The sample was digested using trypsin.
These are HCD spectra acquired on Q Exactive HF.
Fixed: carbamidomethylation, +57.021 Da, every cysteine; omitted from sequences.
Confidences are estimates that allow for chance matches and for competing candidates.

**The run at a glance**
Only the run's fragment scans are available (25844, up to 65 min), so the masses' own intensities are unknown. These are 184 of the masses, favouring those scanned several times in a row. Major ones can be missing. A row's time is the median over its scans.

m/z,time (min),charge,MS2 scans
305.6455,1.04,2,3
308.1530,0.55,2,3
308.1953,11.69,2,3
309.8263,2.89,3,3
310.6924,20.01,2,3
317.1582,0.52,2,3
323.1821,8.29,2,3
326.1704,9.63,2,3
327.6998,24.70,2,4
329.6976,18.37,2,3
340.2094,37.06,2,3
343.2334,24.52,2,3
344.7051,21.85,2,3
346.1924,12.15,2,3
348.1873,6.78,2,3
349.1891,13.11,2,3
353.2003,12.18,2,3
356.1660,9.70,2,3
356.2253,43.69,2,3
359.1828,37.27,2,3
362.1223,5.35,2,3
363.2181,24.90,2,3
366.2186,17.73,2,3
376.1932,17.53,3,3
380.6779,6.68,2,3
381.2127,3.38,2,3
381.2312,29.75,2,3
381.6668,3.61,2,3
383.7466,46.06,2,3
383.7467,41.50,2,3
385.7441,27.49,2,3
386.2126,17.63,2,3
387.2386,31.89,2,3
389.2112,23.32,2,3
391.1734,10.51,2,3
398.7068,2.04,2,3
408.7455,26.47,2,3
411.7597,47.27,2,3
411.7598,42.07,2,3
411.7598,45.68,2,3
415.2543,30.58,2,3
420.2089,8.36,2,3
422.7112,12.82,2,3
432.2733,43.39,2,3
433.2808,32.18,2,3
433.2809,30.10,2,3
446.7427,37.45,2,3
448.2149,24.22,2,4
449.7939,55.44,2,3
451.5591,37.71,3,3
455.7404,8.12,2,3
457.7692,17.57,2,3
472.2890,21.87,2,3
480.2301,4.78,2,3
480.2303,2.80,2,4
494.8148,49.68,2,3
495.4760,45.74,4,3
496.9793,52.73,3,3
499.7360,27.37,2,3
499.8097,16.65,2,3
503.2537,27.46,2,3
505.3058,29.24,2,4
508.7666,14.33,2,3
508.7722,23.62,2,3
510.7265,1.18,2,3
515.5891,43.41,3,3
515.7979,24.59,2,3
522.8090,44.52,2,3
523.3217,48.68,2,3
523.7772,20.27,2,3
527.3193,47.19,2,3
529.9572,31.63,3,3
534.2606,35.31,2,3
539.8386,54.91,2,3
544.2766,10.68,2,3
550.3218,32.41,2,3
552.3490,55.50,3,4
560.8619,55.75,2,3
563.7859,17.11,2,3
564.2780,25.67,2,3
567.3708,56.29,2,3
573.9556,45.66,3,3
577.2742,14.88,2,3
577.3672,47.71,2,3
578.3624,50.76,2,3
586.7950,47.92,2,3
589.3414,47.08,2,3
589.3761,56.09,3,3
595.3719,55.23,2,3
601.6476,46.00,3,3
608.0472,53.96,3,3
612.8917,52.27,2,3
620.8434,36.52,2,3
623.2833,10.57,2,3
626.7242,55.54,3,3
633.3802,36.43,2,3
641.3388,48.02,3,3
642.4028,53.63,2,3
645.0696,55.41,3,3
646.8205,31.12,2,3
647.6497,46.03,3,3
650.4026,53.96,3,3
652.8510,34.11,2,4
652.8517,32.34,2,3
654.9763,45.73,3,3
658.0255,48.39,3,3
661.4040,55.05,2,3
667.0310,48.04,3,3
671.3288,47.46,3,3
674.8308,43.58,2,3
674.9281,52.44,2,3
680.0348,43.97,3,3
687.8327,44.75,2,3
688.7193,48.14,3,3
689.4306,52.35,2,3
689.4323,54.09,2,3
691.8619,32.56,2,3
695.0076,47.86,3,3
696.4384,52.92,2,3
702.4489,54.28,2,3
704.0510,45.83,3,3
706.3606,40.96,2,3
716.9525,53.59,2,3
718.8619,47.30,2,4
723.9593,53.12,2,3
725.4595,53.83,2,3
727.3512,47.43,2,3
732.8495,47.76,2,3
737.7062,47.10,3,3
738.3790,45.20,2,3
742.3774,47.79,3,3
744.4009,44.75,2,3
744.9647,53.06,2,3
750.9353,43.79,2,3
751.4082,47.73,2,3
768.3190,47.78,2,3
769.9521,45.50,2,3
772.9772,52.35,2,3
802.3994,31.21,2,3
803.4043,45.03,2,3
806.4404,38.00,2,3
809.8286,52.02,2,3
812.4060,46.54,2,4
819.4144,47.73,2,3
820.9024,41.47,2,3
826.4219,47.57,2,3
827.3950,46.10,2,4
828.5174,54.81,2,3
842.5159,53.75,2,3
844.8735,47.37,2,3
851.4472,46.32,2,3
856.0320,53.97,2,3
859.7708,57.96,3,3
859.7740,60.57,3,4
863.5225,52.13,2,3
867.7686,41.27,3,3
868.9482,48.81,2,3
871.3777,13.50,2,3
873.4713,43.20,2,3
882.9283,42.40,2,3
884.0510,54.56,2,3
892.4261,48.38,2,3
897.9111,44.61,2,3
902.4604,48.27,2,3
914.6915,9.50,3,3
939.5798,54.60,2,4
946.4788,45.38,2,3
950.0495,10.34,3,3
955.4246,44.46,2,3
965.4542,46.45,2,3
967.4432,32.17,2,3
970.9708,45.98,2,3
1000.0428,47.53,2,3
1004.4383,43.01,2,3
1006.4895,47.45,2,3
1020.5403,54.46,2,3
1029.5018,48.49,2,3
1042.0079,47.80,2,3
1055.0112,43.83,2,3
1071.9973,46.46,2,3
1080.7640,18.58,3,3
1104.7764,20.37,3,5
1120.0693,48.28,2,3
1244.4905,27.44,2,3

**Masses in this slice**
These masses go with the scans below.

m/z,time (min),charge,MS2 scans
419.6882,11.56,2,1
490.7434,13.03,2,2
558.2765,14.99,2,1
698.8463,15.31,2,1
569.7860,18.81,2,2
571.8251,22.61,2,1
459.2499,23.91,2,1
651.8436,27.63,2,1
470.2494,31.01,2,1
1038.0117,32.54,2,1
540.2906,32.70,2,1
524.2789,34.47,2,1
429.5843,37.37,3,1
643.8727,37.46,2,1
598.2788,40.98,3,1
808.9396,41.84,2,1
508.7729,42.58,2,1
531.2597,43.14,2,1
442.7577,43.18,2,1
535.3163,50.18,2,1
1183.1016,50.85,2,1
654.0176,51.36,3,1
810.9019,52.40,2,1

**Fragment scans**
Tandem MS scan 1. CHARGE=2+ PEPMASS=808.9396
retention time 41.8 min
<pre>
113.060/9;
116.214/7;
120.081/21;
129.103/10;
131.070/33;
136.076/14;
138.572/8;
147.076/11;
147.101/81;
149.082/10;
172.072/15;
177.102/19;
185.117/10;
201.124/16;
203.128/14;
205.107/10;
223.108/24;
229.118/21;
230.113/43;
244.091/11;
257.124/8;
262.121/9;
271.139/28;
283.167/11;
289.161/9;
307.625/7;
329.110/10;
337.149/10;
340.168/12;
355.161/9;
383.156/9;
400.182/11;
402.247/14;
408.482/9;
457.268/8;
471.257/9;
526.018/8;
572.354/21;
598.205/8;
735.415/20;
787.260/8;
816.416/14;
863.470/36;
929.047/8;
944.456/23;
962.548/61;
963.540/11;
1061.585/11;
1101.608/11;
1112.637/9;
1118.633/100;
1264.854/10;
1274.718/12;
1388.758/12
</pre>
Matched peaks: no ion series assigned
Candidates: unidentified

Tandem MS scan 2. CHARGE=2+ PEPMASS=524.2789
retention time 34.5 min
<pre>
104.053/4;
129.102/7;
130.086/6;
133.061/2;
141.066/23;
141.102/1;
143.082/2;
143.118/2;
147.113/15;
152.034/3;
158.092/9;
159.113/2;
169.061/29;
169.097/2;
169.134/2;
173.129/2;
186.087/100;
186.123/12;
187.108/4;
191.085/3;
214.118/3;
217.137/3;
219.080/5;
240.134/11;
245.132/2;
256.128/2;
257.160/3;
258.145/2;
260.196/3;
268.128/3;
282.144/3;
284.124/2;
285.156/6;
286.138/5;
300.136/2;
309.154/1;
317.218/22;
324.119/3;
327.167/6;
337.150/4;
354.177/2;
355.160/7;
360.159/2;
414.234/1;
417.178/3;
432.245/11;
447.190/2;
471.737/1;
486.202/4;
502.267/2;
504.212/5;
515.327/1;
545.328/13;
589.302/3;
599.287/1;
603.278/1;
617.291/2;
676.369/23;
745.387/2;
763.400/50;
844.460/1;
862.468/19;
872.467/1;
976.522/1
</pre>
Matched peaks: y1+ +K (147.113), y2+ +I (260.196), y3+ +G (317.218), y4+ +D (432.245), y5+ +L (545.328), y6+ +M (676.369), y7+ +S (763.400), y8+ +V (862.468), b2+ +AN (186.087), b3+ +V (285.156), y1-H2O+ (129.102), y1-NH3+ (130.086), y4-H2O+ (414.234), y7-H2O+ (745.387), y8-H2O+ (844.460), b2-NH3+ (169.061), b3-NH3+ (268.128), b4-H2O+ (354.177), b4-NH3+ (355.160), b5-NH3+ (486.202), b6-NH3+ (599.287), a2+ (158.092), a3+ (257.160), int VS-CO (159.113), int VS-H2O (169.097), int NV-CO (186.123), int VS (187.108), int SM-CO (191.085), int NV (214.118), int ML-CO (217.137), int SM (219.080), int ML (245.132), int LDG (286.138), int MLD (360.159), int MLDG (417.178), int SMLD (447.190), imm. M (104.053)
Candidates:
- ANVSMLDGIK: very strong, 99%

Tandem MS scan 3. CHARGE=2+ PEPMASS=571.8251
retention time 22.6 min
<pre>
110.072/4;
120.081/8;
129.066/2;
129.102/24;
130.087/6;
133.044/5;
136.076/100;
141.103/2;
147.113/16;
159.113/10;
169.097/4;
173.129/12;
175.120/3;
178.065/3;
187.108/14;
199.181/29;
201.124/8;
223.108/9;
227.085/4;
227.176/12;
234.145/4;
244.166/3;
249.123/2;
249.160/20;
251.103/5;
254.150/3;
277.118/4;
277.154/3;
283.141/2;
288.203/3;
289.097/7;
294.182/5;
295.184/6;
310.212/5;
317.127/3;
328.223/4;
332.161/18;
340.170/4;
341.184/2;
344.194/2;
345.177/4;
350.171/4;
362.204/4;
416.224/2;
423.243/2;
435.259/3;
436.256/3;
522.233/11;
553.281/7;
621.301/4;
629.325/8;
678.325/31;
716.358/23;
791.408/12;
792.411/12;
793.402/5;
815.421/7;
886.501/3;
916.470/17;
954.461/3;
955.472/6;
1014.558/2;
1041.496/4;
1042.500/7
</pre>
Matched peaks: y1+ +K (147.113), y7+ (629.325), y8+ +S (716.358), y9+ +V (815.421), y10+ +T (916.470), b2+ +LI (227.176), b3+ +T (328.223), y1-H2O+ (129.102), y1-NH3+ (130.087), y2-NH3+ (187.108), y8-NH3++ (350.171), b3-H2O+ (310.212), a2+ (199.181), int VSGP (341.184), int TVSG (345.177)
Candidates:
- LITVSGPPSSGK: strong, 90%
Likely interfering peptide: VSYIGVCQSK [z=2] - y2+ (234.145), y3+ (362.204), y4+ (522.233), y5+ (621.301), y6+ (678.325), y7+ (791.408)

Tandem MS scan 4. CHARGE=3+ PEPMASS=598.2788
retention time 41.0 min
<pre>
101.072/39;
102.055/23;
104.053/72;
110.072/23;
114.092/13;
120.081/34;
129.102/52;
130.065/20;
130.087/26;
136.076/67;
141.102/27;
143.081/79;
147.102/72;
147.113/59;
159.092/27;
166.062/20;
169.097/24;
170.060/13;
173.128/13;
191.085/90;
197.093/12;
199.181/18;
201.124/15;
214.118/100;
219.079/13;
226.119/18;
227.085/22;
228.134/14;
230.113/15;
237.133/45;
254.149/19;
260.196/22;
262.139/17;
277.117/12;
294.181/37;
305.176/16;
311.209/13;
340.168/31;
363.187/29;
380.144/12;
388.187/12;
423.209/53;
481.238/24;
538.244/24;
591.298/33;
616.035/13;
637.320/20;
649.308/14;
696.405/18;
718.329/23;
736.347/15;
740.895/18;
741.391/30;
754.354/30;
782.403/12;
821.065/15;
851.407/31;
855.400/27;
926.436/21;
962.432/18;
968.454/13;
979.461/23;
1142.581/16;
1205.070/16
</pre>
Matched peaks: y1+ +K (147.113), y2+ +D (262.139), y3+ +T (363.187), y5+ +DI (591.298), y6+ +Y (754.354), y7+ +T (855.400), y8+ +A (926.436), b2+ +VH (237.133), b3+ +W (423.209), b5+ +PE (649.308), b6+ +S (736.347), y1-H2O+ (129.102), y1-NH3+ (130.087), b6-H2O+ (718.329), int TYD (380.144), imm. E (102.055), imm. M (104.053), imm. H (110.072), imm. Y (136.076), imm. W (159.092)
Candidates:
- VHWPESMATYDITDK: very strong, 99%

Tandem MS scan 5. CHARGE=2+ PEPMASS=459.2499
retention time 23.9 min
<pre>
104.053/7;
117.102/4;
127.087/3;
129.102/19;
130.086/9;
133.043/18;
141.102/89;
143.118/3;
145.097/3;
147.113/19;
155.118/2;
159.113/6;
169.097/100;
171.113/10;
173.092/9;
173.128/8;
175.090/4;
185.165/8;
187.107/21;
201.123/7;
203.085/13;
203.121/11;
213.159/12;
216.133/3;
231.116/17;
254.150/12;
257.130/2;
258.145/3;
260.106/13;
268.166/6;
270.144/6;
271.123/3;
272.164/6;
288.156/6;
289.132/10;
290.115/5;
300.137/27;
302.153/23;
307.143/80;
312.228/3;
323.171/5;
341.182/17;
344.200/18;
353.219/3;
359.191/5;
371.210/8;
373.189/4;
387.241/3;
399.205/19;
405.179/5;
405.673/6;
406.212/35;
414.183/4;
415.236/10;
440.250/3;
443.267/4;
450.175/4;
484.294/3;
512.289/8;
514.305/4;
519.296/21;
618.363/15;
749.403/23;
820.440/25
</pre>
Matched peaks: y1+ +K (147.113), y2+ +C (307.143), y3+ +V (406.212), y4+ +I (519.296), y5+ +V (618.363), y6+ +M (749.403), y7+ +A (820.440), b2+ +PA (169.097), b3+ +M (300.137), b4+ +V (399.205), b5+ +I (512.289), y1-H2O+ (129.102), y1-NH3+ (130.086), y2-H2O+ (289.132), y2-NH3+ (290.115), a2+ (141.102), a4+ (371.210), a5+ (484.294), int AM-CO (175.090), int VI-CO (185.165), int AM (203.085), int MV-CO (203.121), int VI (213.159), int MV (231.116), int VC (260.106), int AMV (302.153), int VIV (312.228), int MVI (344.200), int IVC (373.189), int AMVI (415.236), int MVIV (443.267), imm. M (104.053), imm. C(cam) (133.043)
Candidates:
- PAMVIVCK: very strong, 99%

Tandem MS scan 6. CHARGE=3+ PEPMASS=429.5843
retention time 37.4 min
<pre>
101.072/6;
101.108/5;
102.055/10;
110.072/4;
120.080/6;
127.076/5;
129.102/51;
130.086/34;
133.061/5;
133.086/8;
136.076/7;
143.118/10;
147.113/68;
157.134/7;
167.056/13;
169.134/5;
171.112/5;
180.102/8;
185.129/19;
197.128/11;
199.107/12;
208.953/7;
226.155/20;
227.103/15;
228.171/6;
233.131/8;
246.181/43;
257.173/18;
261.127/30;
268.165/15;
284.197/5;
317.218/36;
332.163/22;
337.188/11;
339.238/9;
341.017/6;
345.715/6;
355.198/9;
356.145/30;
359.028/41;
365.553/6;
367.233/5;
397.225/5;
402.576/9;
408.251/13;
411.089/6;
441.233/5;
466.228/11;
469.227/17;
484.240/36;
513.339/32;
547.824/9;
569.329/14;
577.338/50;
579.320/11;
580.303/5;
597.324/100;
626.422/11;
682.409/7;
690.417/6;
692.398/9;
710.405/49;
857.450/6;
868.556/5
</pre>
Matched peaks: y1+ +K (147.113), y2+ +V (246.181), y3+ +A (317.218), y5+ +M[+15.9949]L (577.338), y6+ +L (690.417), y6++ (345.715), b2+ +KP (226.155), b3+ +E (355.198), b4+ +E (484.240), b5+ +L (597.324), b6+ +L (710.405), b7+ +M[+15.9949] (857.450), y1-H2O+ (129.102), y1-NH3+ (130.086), y2-H2O+ (228.171), y5-CH4SO+ (513.339), y6-CH4SO+ (626.422), b3-H2O+ (337.188), b4-H2O+ (466.228), b5-NH3+ (580.303), b6-H2O+ (692.398), a1+ (101.108), a5+ (569.329), a6+ (682.409), precursor-CH4SO+++ (408.251), int AV-CO (143.118), int LA-CO (157.134), int AV (171.112), int LA (185.129), int PE-CO (199.107), int PE (227.103), int LM[+15.9949]-CO (233.131), int LM[+15.9949] (261.127), int LAV (284.197), int M[+15.9949]LA (332.163), int PEE (356.145), int PEEL (469.227), imm. E (102.055)
Candidates:
- KPEELLM[+15.9949]LAVK: very strong, 99%

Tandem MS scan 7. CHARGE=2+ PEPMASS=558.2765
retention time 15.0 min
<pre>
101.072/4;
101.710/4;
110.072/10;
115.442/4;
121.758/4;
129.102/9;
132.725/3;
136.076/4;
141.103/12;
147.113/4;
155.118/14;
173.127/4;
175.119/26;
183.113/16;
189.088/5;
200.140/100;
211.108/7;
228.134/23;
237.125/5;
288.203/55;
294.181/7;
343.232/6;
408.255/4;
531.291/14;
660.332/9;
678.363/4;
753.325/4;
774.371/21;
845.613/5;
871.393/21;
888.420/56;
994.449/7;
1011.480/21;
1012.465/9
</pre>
Matched peaks: y1+ +R (175.119), y2+ +I (288.203), y4+ +QD (531.291), y5+ +E (660.332), y6+ +N (774.371), y7+ +N (888.420), b2+ +NL (228.134), y7-NH3+ (871.393), b2-NH3+ (211.108), a2+ (200.140), imm. Q (101.072)
Candidates:
- NLNNEQDIR: very strong, 99%

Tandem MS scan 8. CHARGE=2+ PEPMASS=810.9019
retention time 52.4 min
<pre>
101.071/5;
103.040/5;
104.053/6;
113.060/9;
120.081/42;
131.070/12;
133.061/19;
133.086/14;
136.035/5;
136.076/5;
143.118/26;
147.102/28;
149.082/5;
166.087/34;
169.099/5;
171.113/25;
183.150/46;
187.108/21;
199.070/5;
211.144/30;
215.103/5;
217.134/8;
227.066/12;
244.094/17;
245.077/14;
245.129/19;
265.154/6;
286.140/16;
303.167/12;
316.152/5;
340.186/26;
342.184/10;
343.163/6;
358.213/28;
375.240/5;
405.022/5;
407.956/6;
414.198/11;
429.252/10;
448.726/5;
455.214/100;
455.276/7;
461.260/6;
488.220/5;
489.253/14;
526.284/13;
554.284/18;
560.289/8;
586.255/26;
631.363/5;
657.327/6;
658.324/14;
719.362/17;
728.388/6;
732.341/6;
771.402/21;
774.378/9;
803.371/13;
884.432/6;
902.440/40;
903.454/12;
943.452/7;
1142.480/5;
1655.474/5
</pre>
Matched peaks: y1+ +F (166.087), y2+ +V (265.154), y6+ (719.362), b2+ +AV (171.113), b3+ +D (286.140), b4+ +Q (414.198), b6+ +PF (658.324), b7+ +L (771.402), b8+ +M (902.440), b8-H2O+ (884.432), a2+ (143.118), int PIE (340.186), int LMP (342.184), int VDQ (343.163), int PFL (358.213), int PIED (455.214), int PFLM (489.253), int PIEDV (554.284), imm. Q (101.071), imm. M (104.053), imm. F (120.081)
Candidates:
- AVDQPFLMPIEDVF: very strong, 99%

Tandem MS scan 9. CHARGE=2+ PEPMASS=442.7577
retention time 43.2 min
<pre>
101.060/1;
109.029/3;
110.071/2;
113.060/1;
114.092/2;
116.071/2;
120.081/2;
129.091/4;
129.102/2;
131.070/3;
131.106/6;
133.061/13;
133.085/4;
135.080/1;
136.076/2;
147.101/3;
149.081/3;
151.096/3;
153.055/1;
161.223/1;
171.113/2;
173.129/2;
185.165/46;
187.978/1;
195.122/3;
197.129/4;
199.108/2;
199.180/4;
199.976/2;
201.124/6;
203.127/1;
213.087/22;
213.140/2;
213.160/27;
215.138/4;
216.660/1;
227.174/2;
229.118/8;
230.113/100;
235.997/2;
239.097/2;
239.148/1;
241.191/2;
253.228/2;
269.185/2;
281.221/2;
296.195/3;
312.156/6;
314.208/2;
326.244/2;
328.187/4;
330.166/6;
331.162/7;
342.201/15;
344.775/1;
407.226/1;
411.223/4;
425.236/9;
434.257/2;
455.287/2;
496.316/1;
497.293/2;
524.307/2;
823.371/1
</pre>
Matched peaks: y1+ +N (133.061), y2+ +P (230.113), y3+ +T (331.162), b2+ +VI (213.160), b3+ +L (326.244), y2-NH3+ (213.087), a2+ (185.165), int TP-CO (171.113), int LT-H2O (197.129), int TP (199.108), int IL-CO (199.180), int LD-CO (201.124), int LT (215.138), int IL (227.174), int LD (229.118), int DLT-H2O (312.156), int DLT (330.166), int ILD (342.201), int ILDL (455.287)
Candidates:
- VILDLTPN: strong, 95%

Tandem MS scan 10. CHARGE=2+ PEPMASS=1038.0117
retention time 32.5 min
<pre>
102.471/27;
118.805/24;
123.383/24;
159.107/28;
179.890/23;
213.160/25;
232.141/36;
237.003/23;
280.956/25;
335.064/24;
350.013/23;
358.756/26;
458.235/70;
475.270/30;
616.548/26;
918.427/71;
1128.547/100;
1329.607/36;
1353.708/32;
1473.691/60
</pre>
Matched peaks: y2+ +GR (232.141), y4+ +PE (458.235), y9+ (918.427), y15+ (1473.691), b2+ +IV (213.160)
Candidates:
- IVANGFGSSNPIASNSTPEGR: strong, 90%

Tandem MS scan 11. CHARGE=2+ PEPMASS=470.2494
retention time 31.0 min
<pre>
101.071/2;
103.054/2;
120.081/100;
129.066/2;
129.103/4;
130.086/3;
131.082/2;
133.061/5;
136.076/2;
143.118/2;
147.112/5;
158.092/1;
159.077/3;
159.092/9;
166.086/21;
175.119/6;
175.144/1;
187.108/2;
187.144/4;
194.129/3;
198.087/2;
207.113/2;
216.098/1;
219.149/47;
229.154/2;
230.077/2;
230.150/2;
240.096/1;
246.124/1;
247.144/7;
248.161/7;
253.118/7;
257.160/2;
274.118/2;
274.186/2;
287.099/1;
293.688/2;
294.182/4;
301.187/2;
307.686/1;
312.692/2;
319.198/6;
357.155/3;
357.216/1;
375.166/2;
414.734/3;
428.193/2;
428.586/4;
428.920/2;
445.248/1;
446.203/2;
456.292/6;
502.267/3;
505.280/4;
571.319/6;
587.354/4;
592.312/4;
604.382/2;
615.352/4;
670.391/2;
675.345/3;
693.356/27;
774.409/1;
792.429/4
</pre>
Matched peaks: y1+ +K (147.112), y2+ +T (248.161), y3+ +A (319.198), y4+ +W (505.280), y5+ +S (592.312), y6+ +T (693.356), y7+ +V (792.429), b2+ +FV (247.144), y1-H2O+ (129.103), y1-NH3+ (130.086), y2-H2O+ (230.150), y3-H2O+ (301.187), y6-H2O+ (675.345), y7-H2O+ (774.409), a2+ (219.149), int SW-CO (246.124), int SW (274.118), int TSW-H2O (357.155), int TSW (375.166), int TSWA (446.203), imm. F (120.081), imm. W (159.092)
Candidates:
- FVTSWATK: very strong, 99%

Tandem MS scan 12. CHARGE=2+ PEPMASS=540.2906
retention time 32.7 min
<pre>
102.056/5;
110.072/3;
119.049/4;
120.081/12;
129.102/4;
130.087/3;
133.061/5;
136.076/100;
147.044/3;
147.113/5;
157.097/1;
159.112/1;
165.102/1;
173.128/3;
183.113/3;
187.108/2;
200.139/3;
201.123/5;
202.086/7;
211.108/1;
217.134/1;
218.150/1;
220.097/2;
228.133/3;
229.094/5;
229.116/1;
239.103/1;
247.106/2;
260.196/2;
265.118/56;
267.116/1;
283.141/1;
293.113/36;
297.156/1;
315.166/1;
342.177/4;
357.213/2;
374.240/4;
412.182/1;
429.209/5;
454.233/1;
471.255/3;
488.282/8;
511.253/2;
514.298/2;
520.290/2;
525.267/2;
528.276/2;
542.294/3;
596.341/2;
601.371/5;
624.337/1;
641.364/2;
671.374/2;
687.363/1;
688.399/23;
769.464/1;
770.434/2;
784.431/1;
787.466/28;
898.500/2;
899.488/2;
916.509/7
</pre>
Matched peaks: y1+ +K (147.113), y2+ +I (260.196), y3+ +N (374.240), y4+ +N (488.282), y5+ +L (601.371), y6+ +S (688.399), y7+ +V (787.466), y8+ +E (916.509), b2+ +YE (293.113), y1-H2O+ (129.102), y1-NH3+ (130.087), y3-NH3+ (357.213), y4-NH3+ (471.255), y6-NH3+ (671.374), y7-NH3+ (770.434), y8-H2O+ (898.500), y8-NH3+ (899.488), a2+ (265.118), int VS-CO (159.112), int SL-CO (173.128), int SL-H2O (183.113), int VS (187.108), int LN-CO (200.139), int SL (201.123), int EV-H2O (211.108), int LN (228.133), int NN (229.094), int EV (229.116), int SLN-H2O (297.156), int SLN (315.166), int LNN (342.177), int SLNN (429.209), imm. E (102.056), imm. Y (136.076)
Candidates:
- YEVSLNNIK: very strong, 99%

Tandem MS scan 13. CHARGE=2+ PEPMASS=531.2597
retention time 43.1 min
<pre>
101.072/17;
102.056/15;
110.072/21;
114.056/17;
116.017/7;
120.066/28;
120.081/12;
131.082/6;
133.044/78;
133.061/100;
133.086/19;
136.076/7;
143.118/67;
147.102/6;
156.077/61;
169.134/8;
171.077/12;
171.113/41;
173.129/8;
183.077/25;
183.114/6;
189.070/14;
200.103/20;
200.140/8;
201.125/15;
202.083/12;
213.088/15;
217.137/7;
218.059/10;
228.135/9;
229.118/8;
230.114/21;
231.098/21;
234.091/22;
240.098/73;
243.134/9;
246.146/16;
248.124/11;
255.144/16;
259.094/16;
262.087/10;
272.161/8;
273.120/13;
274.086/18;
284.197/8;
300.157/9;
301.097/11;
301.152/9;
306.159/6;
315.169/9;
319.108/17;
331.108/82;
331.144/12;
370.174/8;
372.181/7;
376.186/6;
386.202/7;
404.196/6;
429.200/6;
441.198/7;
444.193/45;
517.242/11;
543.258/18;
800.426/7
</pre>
Matched peaks: y1+ +H (156.077), y2+ +V (255.144), y3+ +D (370.174), y4+ +F (517.242), y7+ +GLI (800.426), b2+ +CT (262.087), b3+ +G (319.108), b3-H2O+ (301.097), a1+ (133.044), a2+ (234.091), int TGL (272.161), int GLI (284.197), int IFD (376.186), imm. H (110.072), imm. F (120.081)
Candidates:
- CTGLIFDVH: moderate, 80%

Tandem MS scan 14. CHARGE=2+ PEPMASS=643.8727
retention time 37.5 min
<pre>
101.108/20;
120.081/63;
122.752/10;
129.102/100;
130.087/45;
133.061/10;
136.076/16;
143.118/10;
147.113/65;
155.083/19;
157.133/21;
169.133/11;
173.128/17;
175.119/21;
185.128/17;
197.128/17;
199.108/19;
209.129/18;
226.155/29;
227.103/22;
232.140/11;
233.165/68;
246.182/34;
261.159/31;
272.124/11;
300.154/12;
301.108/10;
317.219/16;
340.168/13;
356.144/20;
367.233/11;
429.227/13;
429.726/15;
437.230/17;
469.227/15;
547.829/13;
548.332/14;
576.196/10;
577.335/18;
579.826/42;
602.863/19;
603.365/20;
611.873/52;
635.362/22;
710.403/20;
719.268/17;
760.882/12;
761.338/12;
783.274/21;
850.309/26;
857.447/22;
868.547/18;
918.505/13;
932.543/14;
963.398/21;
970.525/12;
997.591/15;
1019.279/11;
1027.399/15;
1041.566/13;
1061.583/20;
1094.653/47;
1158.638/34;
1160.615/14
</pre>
The same neutral mass as scan 6, in a different charge state and at about the same time. Shared peaks include that scan's b2+, b6+, b7+, y1+, y2+, y3+ and y5+.
Matched peaks: y1+ +K (147.113), y2+ +V (246.182), y3+ +A (317.219), y5+ +M[+15.9949]L (577.335), y8+ +ELL (932.543), y9+ +E (1061.583), y10+ +P (1158.638), y10++ (579.826), b2+ +KP (226.155), b6+ (710.403), b7+ +M[+15.9949] (857.447), b7++ (429.227), b8+ +L (970.525), b9+ +A (1041.566), y1-H2O+ (129.102), y1-NH3+ (130.087), y8-CH4SO+ (868.547), y9-CH4SO+ (997.591), y10-CH4SO++ (547.829), b2-NH3+ (209.129), a1+ (101.108), precursor-CH4SO++ (611.873), precursor-NH3++ (635.362), int PEE (356.144), int PEEL (469.227), y10-CH4SO++ 13C (548.332)
Candidates:
- KPEELLM[+15.9949]LAVK: very strong, 99%

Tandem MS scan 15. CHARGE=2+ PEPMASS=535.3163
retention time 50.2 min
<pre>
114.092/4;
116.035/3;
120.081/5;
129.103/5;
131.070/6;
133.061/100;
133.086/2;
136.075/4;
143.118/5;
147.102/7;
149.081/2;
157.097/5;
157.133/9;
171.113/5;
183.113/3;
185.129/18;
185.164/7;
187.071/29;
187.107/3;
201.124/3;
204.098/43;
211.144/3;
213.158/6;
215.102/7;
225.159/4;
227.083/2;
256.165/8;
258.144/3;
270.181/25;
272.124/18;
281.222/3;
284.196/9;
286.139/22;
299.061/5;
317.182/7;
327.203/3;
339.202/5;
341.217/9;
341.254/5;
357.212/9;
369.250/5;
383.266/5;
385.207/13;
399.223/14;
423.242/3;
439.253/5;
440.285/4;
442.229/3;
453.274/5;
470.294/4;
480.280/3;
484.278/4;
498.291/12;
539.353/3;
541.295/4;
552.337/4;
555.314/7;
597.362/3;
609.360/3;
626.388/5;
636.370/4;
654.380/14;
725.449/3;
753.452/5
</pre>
Matched peaks: y1+ +N (133.061), y2+ +A (204.098), y3+ +I (317.182), b2+ +VD (215.102), b3+ +G (272.124), b4+ +L (385.207), b5+ +L (498.291), b6+ +V (597.362), b7+ +G (654.380), b8+ +V (753.452), y1-NH3+ (116.035), y2-NH3+ (187.071), y4-NH3+ (399.223), y6-NH3+ (555.314), b5-H2O+ (480.280), b7-H2O+ (636.370), a2+ (187.107), a4+ (357.212), a5+ (470.294), a7+ (626.388), int VG-CO (129.103), int GL-CO (143.118), int VG (157.097), int IA-CO (157.133), int GL (171.113), int IA (185.129), int LV-CO (185.164), int LV (213.158), int VGV (256.165), int LVG (270.181), int GLL (284.196), int DGL (286.139), int GVIA (341.217), int LVGV (369.250), int GLLV (383.266)
Candidates:
- VDGLLVGVIAN: very strong, 99%

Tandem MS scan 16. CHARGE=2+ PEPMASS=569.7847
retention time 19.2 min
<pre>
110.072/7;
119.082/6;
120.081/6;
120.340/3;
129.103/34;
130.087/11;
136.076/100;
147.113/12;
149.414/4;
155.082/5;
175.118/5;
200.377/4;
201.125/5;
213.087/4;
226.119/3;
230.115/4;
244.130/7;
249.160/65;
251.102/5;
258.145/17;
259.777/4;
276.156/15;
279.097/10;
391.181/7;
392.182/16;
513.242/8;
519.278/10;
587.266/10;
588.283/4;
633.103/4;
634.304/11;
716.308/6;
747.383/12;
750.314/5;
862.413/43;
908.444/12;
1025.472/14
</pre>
Matched peaks: y1+ +K (147.113), y2+ +E (276.156), y3+ +D (391.181), y4+ +K (519.278), y5+ +D (634.304), y6+ +L (747.383), y7+ +D (862.413), y8+ +Y (1025.472), y8++ (513.242), b3+ +LYD (392.182), y1-H2O+ (129.103), y1-NH3+ (130.087), y2-H2O+ (258.145), a2+ (249.160), int DK (244.130), int YD-CO (251.102), int YD (279.097), imm. Y (136.076)
Candidates:
- LYDLDKDEK: very strong, 99%

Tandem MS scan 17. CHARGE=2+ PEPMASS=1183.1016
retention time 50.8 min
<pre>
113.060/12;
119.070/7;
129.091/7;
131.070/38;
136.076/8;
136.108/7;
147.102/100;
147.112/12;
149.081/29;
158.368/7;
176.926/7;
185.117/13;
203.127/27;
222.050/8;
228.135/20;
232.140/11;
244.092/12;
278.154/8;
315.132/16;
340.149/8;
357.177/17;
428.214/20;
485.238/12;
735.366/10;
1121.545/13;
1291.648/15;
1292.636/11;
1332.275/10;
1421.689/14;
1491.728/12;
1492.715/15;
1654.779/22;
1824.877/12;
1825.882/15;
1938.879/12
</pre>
Matched peaks: y1+ +K (147.112), y2+ +M (278.154), y7+ (735.366), y11+ (1121.545), y13+ +GI (1291.648), y15+ +AE (1491.728), y16+ +Y (1654.779), y18+ +GI (1824.877), b2+ +IN (228.135), b3+ +E (357.177), b4+ +A (428.214), b3-NH3+ (340.149), imm. Y (136.076), y18+ 13C (1825.882)
Candidates:
- INEAIGIYAEGIASVEGIDTAMK: very strong, 99%

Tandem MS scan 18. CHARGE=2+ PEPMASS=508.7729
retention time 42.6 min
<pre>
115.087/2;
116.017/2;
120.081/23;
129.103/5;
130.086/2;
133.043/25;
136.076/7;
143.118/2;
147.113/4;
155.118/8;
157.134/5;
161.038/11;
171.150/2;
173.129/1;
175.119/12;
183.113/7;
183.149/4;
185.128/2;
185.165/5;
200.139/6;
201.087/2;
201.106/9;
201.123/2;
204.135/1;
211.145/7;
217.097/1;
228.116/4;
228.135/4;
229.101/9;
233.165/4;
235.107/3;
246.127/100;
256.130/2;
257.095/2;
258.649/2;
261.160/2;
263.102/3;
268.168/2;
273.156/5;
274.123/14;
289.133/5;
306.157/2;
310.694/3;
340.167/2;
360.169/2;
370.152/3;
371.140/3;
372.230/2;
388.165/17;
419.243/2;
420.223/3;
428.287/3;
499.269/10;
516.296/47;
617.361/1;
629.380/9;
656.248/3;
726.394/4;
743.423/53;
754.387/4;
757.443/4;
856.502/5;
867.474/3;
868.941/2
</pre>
Matched peaks: y1+ +R (175.119), y2+ +M (306.157), y3+ +L (419.243), y4+ +P (516.296), y4++ (258.649), y5+ +I (629.380), y6+ +N (743.423), y7+ +I (856.502), b2+ +CI (274.123), b3+ +N (388.165), y2-NH3+ (289.133), y4-NH3+ (499.269), y6-NH3+ (726.394), b3-H2O+ (370.152), b3-NH3+ (371.140), a1+ (133.043), a2+ (246.127), a3+ (360.169), int IP-CO (183.149), int IN-CO (200.139), int IP (211.145), int IN (228.135)
Candidates:
- CINIPLMR: very strong, 99%

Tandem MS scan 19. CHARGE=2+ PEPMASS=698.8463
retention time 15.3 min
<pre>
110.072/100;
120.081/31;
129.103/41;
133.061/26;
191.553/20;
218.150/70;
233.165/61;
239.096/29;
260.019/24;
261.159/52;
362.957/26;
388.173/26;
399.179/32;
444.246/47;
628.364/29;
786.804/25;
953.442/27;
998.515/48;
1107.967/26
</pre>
Matched peaks: y2+ +AK (218.150), y4+ +PE (444.246), y9+ (998.515), b3+ +FNH (399.179), b8+ (953.442), y1-H2O+ (129.103), imm. H (110.072), imm. F (120.081)
Candidates:
- FNHPQEVTPEAK: moderate, 80%

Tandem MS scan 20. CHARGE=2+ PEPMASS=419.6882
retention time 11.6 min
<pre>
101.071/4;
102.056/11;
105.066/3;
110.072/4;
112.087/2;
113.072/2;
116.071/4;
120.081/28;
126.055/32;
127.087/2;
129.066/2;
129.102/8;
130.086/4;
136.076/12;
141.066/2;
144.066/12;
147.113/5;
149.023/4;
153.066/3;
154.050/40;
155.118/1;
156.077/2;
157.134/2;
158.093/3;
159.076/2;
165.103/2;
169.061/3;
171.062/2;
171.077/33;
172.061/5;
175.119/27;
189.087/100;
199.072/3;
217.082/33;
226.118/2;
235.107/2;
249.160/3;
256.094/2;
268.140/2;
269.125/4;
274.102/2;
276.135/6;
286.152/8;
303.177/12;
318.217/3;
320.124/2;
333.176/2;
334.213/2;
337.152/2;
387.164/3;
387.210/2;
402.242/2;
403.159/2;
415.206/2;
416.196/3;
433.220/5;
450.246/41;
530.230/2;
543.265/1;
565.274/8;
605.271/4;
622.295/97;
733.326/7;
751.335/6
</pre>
Matched peaks: y1+ +R (175.119), y2+ +Q (303.177), y3+ +F (450.246), y4+ +D (565.274), y5+ +G (622.295), y6+ +E (751.335), b2+ +SE (217.082), b3+ +G (274.102), y1-NH3+ (158.093), y2-NH3+ (286.152), y3-NH3+ (433.220), y5-NH3+ (605.271), y6-H2O+ (733.326), b2-H2O+ (199.072), b3-H2O+ (256.094), a2+ (189.087), int FQ (276.135), int GDF (320.124), imm. Q (101.071), imm. E (102.056), imm. R-NH3 (112.087), imm. F (120.081)
Candidates:
- SEGDFQR: very strong, 99%

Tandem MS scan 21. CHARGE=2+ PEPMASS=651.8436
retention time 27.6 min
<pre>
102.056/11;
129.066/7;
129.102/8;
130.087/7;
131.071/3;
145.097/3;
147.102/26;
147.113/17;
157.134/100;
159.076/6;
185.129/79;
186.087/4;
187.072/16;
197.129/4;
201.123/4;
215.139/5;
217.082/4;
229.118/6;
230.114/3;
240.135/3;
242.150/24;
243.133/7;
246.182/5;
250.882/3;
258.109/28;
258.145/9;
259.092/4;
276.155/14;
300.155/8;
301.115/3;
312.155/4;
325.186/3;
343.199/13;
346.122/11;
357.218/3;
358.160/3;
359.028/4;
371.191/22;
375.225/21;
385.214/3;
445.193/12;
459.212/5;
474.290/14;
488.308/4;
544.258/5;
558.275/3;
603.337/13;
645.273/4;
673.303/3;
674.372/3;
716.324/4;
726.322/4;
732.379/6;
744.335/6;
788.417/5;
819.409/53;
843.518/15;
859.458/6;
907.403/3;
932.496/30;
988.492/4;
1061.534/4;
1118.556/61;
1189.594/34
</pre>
Matched peaks: y1+ +K (147.113), y2+ +E (276.155), y3+ +V (375.225), y4+ +V (474.290), y5+ +E (603.337), y6+ +E (732.379), y7+ +S (819.409), y8+ +I (932.496), y9+ +E (1061.534), y10+ +G (1118.556), y11+ +A (1189.594), b2+ +IA (185.129), b3+ +G (242.150), b4+ +E (371.191), y1-H2O+ (129.102), y1-NH3+ (130.087), y2-H2O+ (258.145), y3-H2O+ (357.218), a2+ (157.134), a4+ (343.199), int AG (129.066), int GE-CO (159.076), int GE (187.072), int IS (201.123), int EI-CO (215.139), int SE (217.082), int EV (229.118), int EI (243.133), int AGE (258.109), int EE (259.092), int GEI (300.155), int SEE (346.122), int EEV (358.160), int SEEV (445.193), int EISE (459.212), imm. E (102.056)
Candidates:
- IAGEISEEVVEK: very strong, 99%

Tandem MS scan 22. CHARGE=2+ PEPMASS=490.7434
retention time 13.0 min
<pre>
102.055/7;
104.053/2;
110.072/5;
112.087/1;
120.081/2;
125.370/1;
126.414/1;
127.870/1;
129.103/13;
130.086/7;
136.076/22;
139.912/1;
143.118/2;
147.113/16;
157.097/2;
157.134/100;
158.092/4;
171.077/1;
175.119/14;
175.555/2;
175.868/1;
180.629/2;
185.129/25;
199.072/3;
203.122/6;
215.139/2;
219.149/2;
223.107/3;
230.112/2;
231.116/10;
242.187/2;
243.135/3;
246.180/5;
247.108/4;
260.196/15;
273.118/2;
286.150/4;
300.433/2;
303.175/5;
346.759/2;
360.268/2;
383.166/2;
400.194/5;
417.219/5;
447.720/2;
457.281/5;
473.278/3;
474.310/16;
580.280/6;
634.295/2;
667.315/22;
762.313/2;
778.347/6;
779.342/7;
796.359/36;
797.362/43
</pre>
Matched peaks: y1+ +R (175.119), y2+ +Q (303.175), y3+ +N (417.219), y4+ +Y (580.280), y5+ +S (667.315), y6+ +E (796.359), b2+ +AI (185.129), y1-NH3+ (158.092), y2-NH3+ (286.150), y3-NH3+ (400.194), y6-H2O+ (778.347), y6-NH3+ (779.342), a2+ (157.134), int IE-CO (215.139), int IE (243.135), imm. E (102.055), imm. R-NH3 (112.087), imm. Y (136.076)
Candidates:
- AIESYNQR: very strong, 99%

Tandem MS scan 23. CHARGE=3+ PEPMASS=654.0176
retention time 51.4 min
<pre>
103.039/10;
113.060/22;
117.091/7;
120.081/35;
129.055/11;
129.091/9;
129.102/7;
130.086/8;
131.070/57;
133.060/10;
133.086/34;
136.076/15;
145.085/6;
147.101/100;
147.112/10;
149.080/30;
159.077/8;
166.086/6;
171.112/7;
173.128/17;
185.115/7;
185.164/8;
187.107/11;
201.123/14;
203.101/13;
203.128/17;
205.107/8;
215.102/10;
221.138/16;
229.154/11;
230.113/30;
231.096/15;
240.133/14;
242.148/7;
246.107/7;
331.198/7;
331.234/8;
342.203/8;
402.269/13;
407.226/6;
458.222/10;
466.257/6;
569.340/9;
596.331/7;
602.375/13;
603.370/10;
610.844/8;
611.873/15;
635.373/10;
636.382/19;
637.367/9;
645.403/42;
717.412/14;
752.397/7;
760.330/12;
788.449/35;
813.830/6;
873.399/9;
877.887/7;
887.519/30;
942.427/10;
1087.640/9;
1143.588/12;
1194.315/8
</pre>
Matched peaks: y1+ +K (147.112), y3+ +AI (331.234), y4+ +A (402.269), y6+ +SL (602.375), y7+ +D (717.412), y8+ +A (788.449), y9+ +V (887.519), y11+ +SI (1087.640), b2+ +TE (231.096), b8+ (760.330), b9+ +L (873.399), y1-H2O+ (129.102), y1-NH3+ (130.086), b10-H2O+ (942.427), a2+ (203.101), int GIA (242.148)
Candidates:
- TEACGIAGLSIVADSLAAIK: very strong, 99%

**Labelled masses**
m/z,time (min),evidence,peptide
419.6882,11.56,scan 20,SEGDFQR
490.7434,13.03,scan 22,AIESYNQR
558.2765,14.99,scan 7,NLNNEQDIR
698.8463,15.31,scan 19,FNHPQEVTPEAK (uncertain)
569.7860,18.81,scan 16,LYDLDKDEK
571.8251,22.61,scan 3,LITVSGPPSSGK
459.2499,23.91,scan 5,PAMVIVCK
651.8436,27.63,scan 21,IAGEISEEVVEK
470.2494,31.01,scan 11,FVTSWATK
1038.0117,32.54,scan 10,IVANGFGSSNPIASNSTPEGR
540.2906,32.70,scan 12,YEVSLNNIK
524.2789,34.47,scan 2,ANVSMLDGIK
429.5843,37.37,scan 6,KPEELLM[+15.9949]LAVK
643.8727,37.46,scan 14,KPEELLM[+15.9949]LAVK
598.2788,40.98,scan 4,VHWPESMATYDITDK
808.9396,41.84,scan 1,unknown
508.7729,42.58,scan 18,CINIPLMR
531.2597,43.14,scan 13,CTGLIFDVH (uncertain)
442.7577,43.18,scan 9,VILDLTPN
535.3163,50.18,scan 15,VDGLLVGVIAN
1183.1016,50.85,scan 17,INEAIGIYAEGIASVEGIDTAMK
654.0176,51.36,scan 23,TEACGIAGLSIVADSLAAIK
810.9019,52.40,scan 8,AVDQPFLMPIEDVF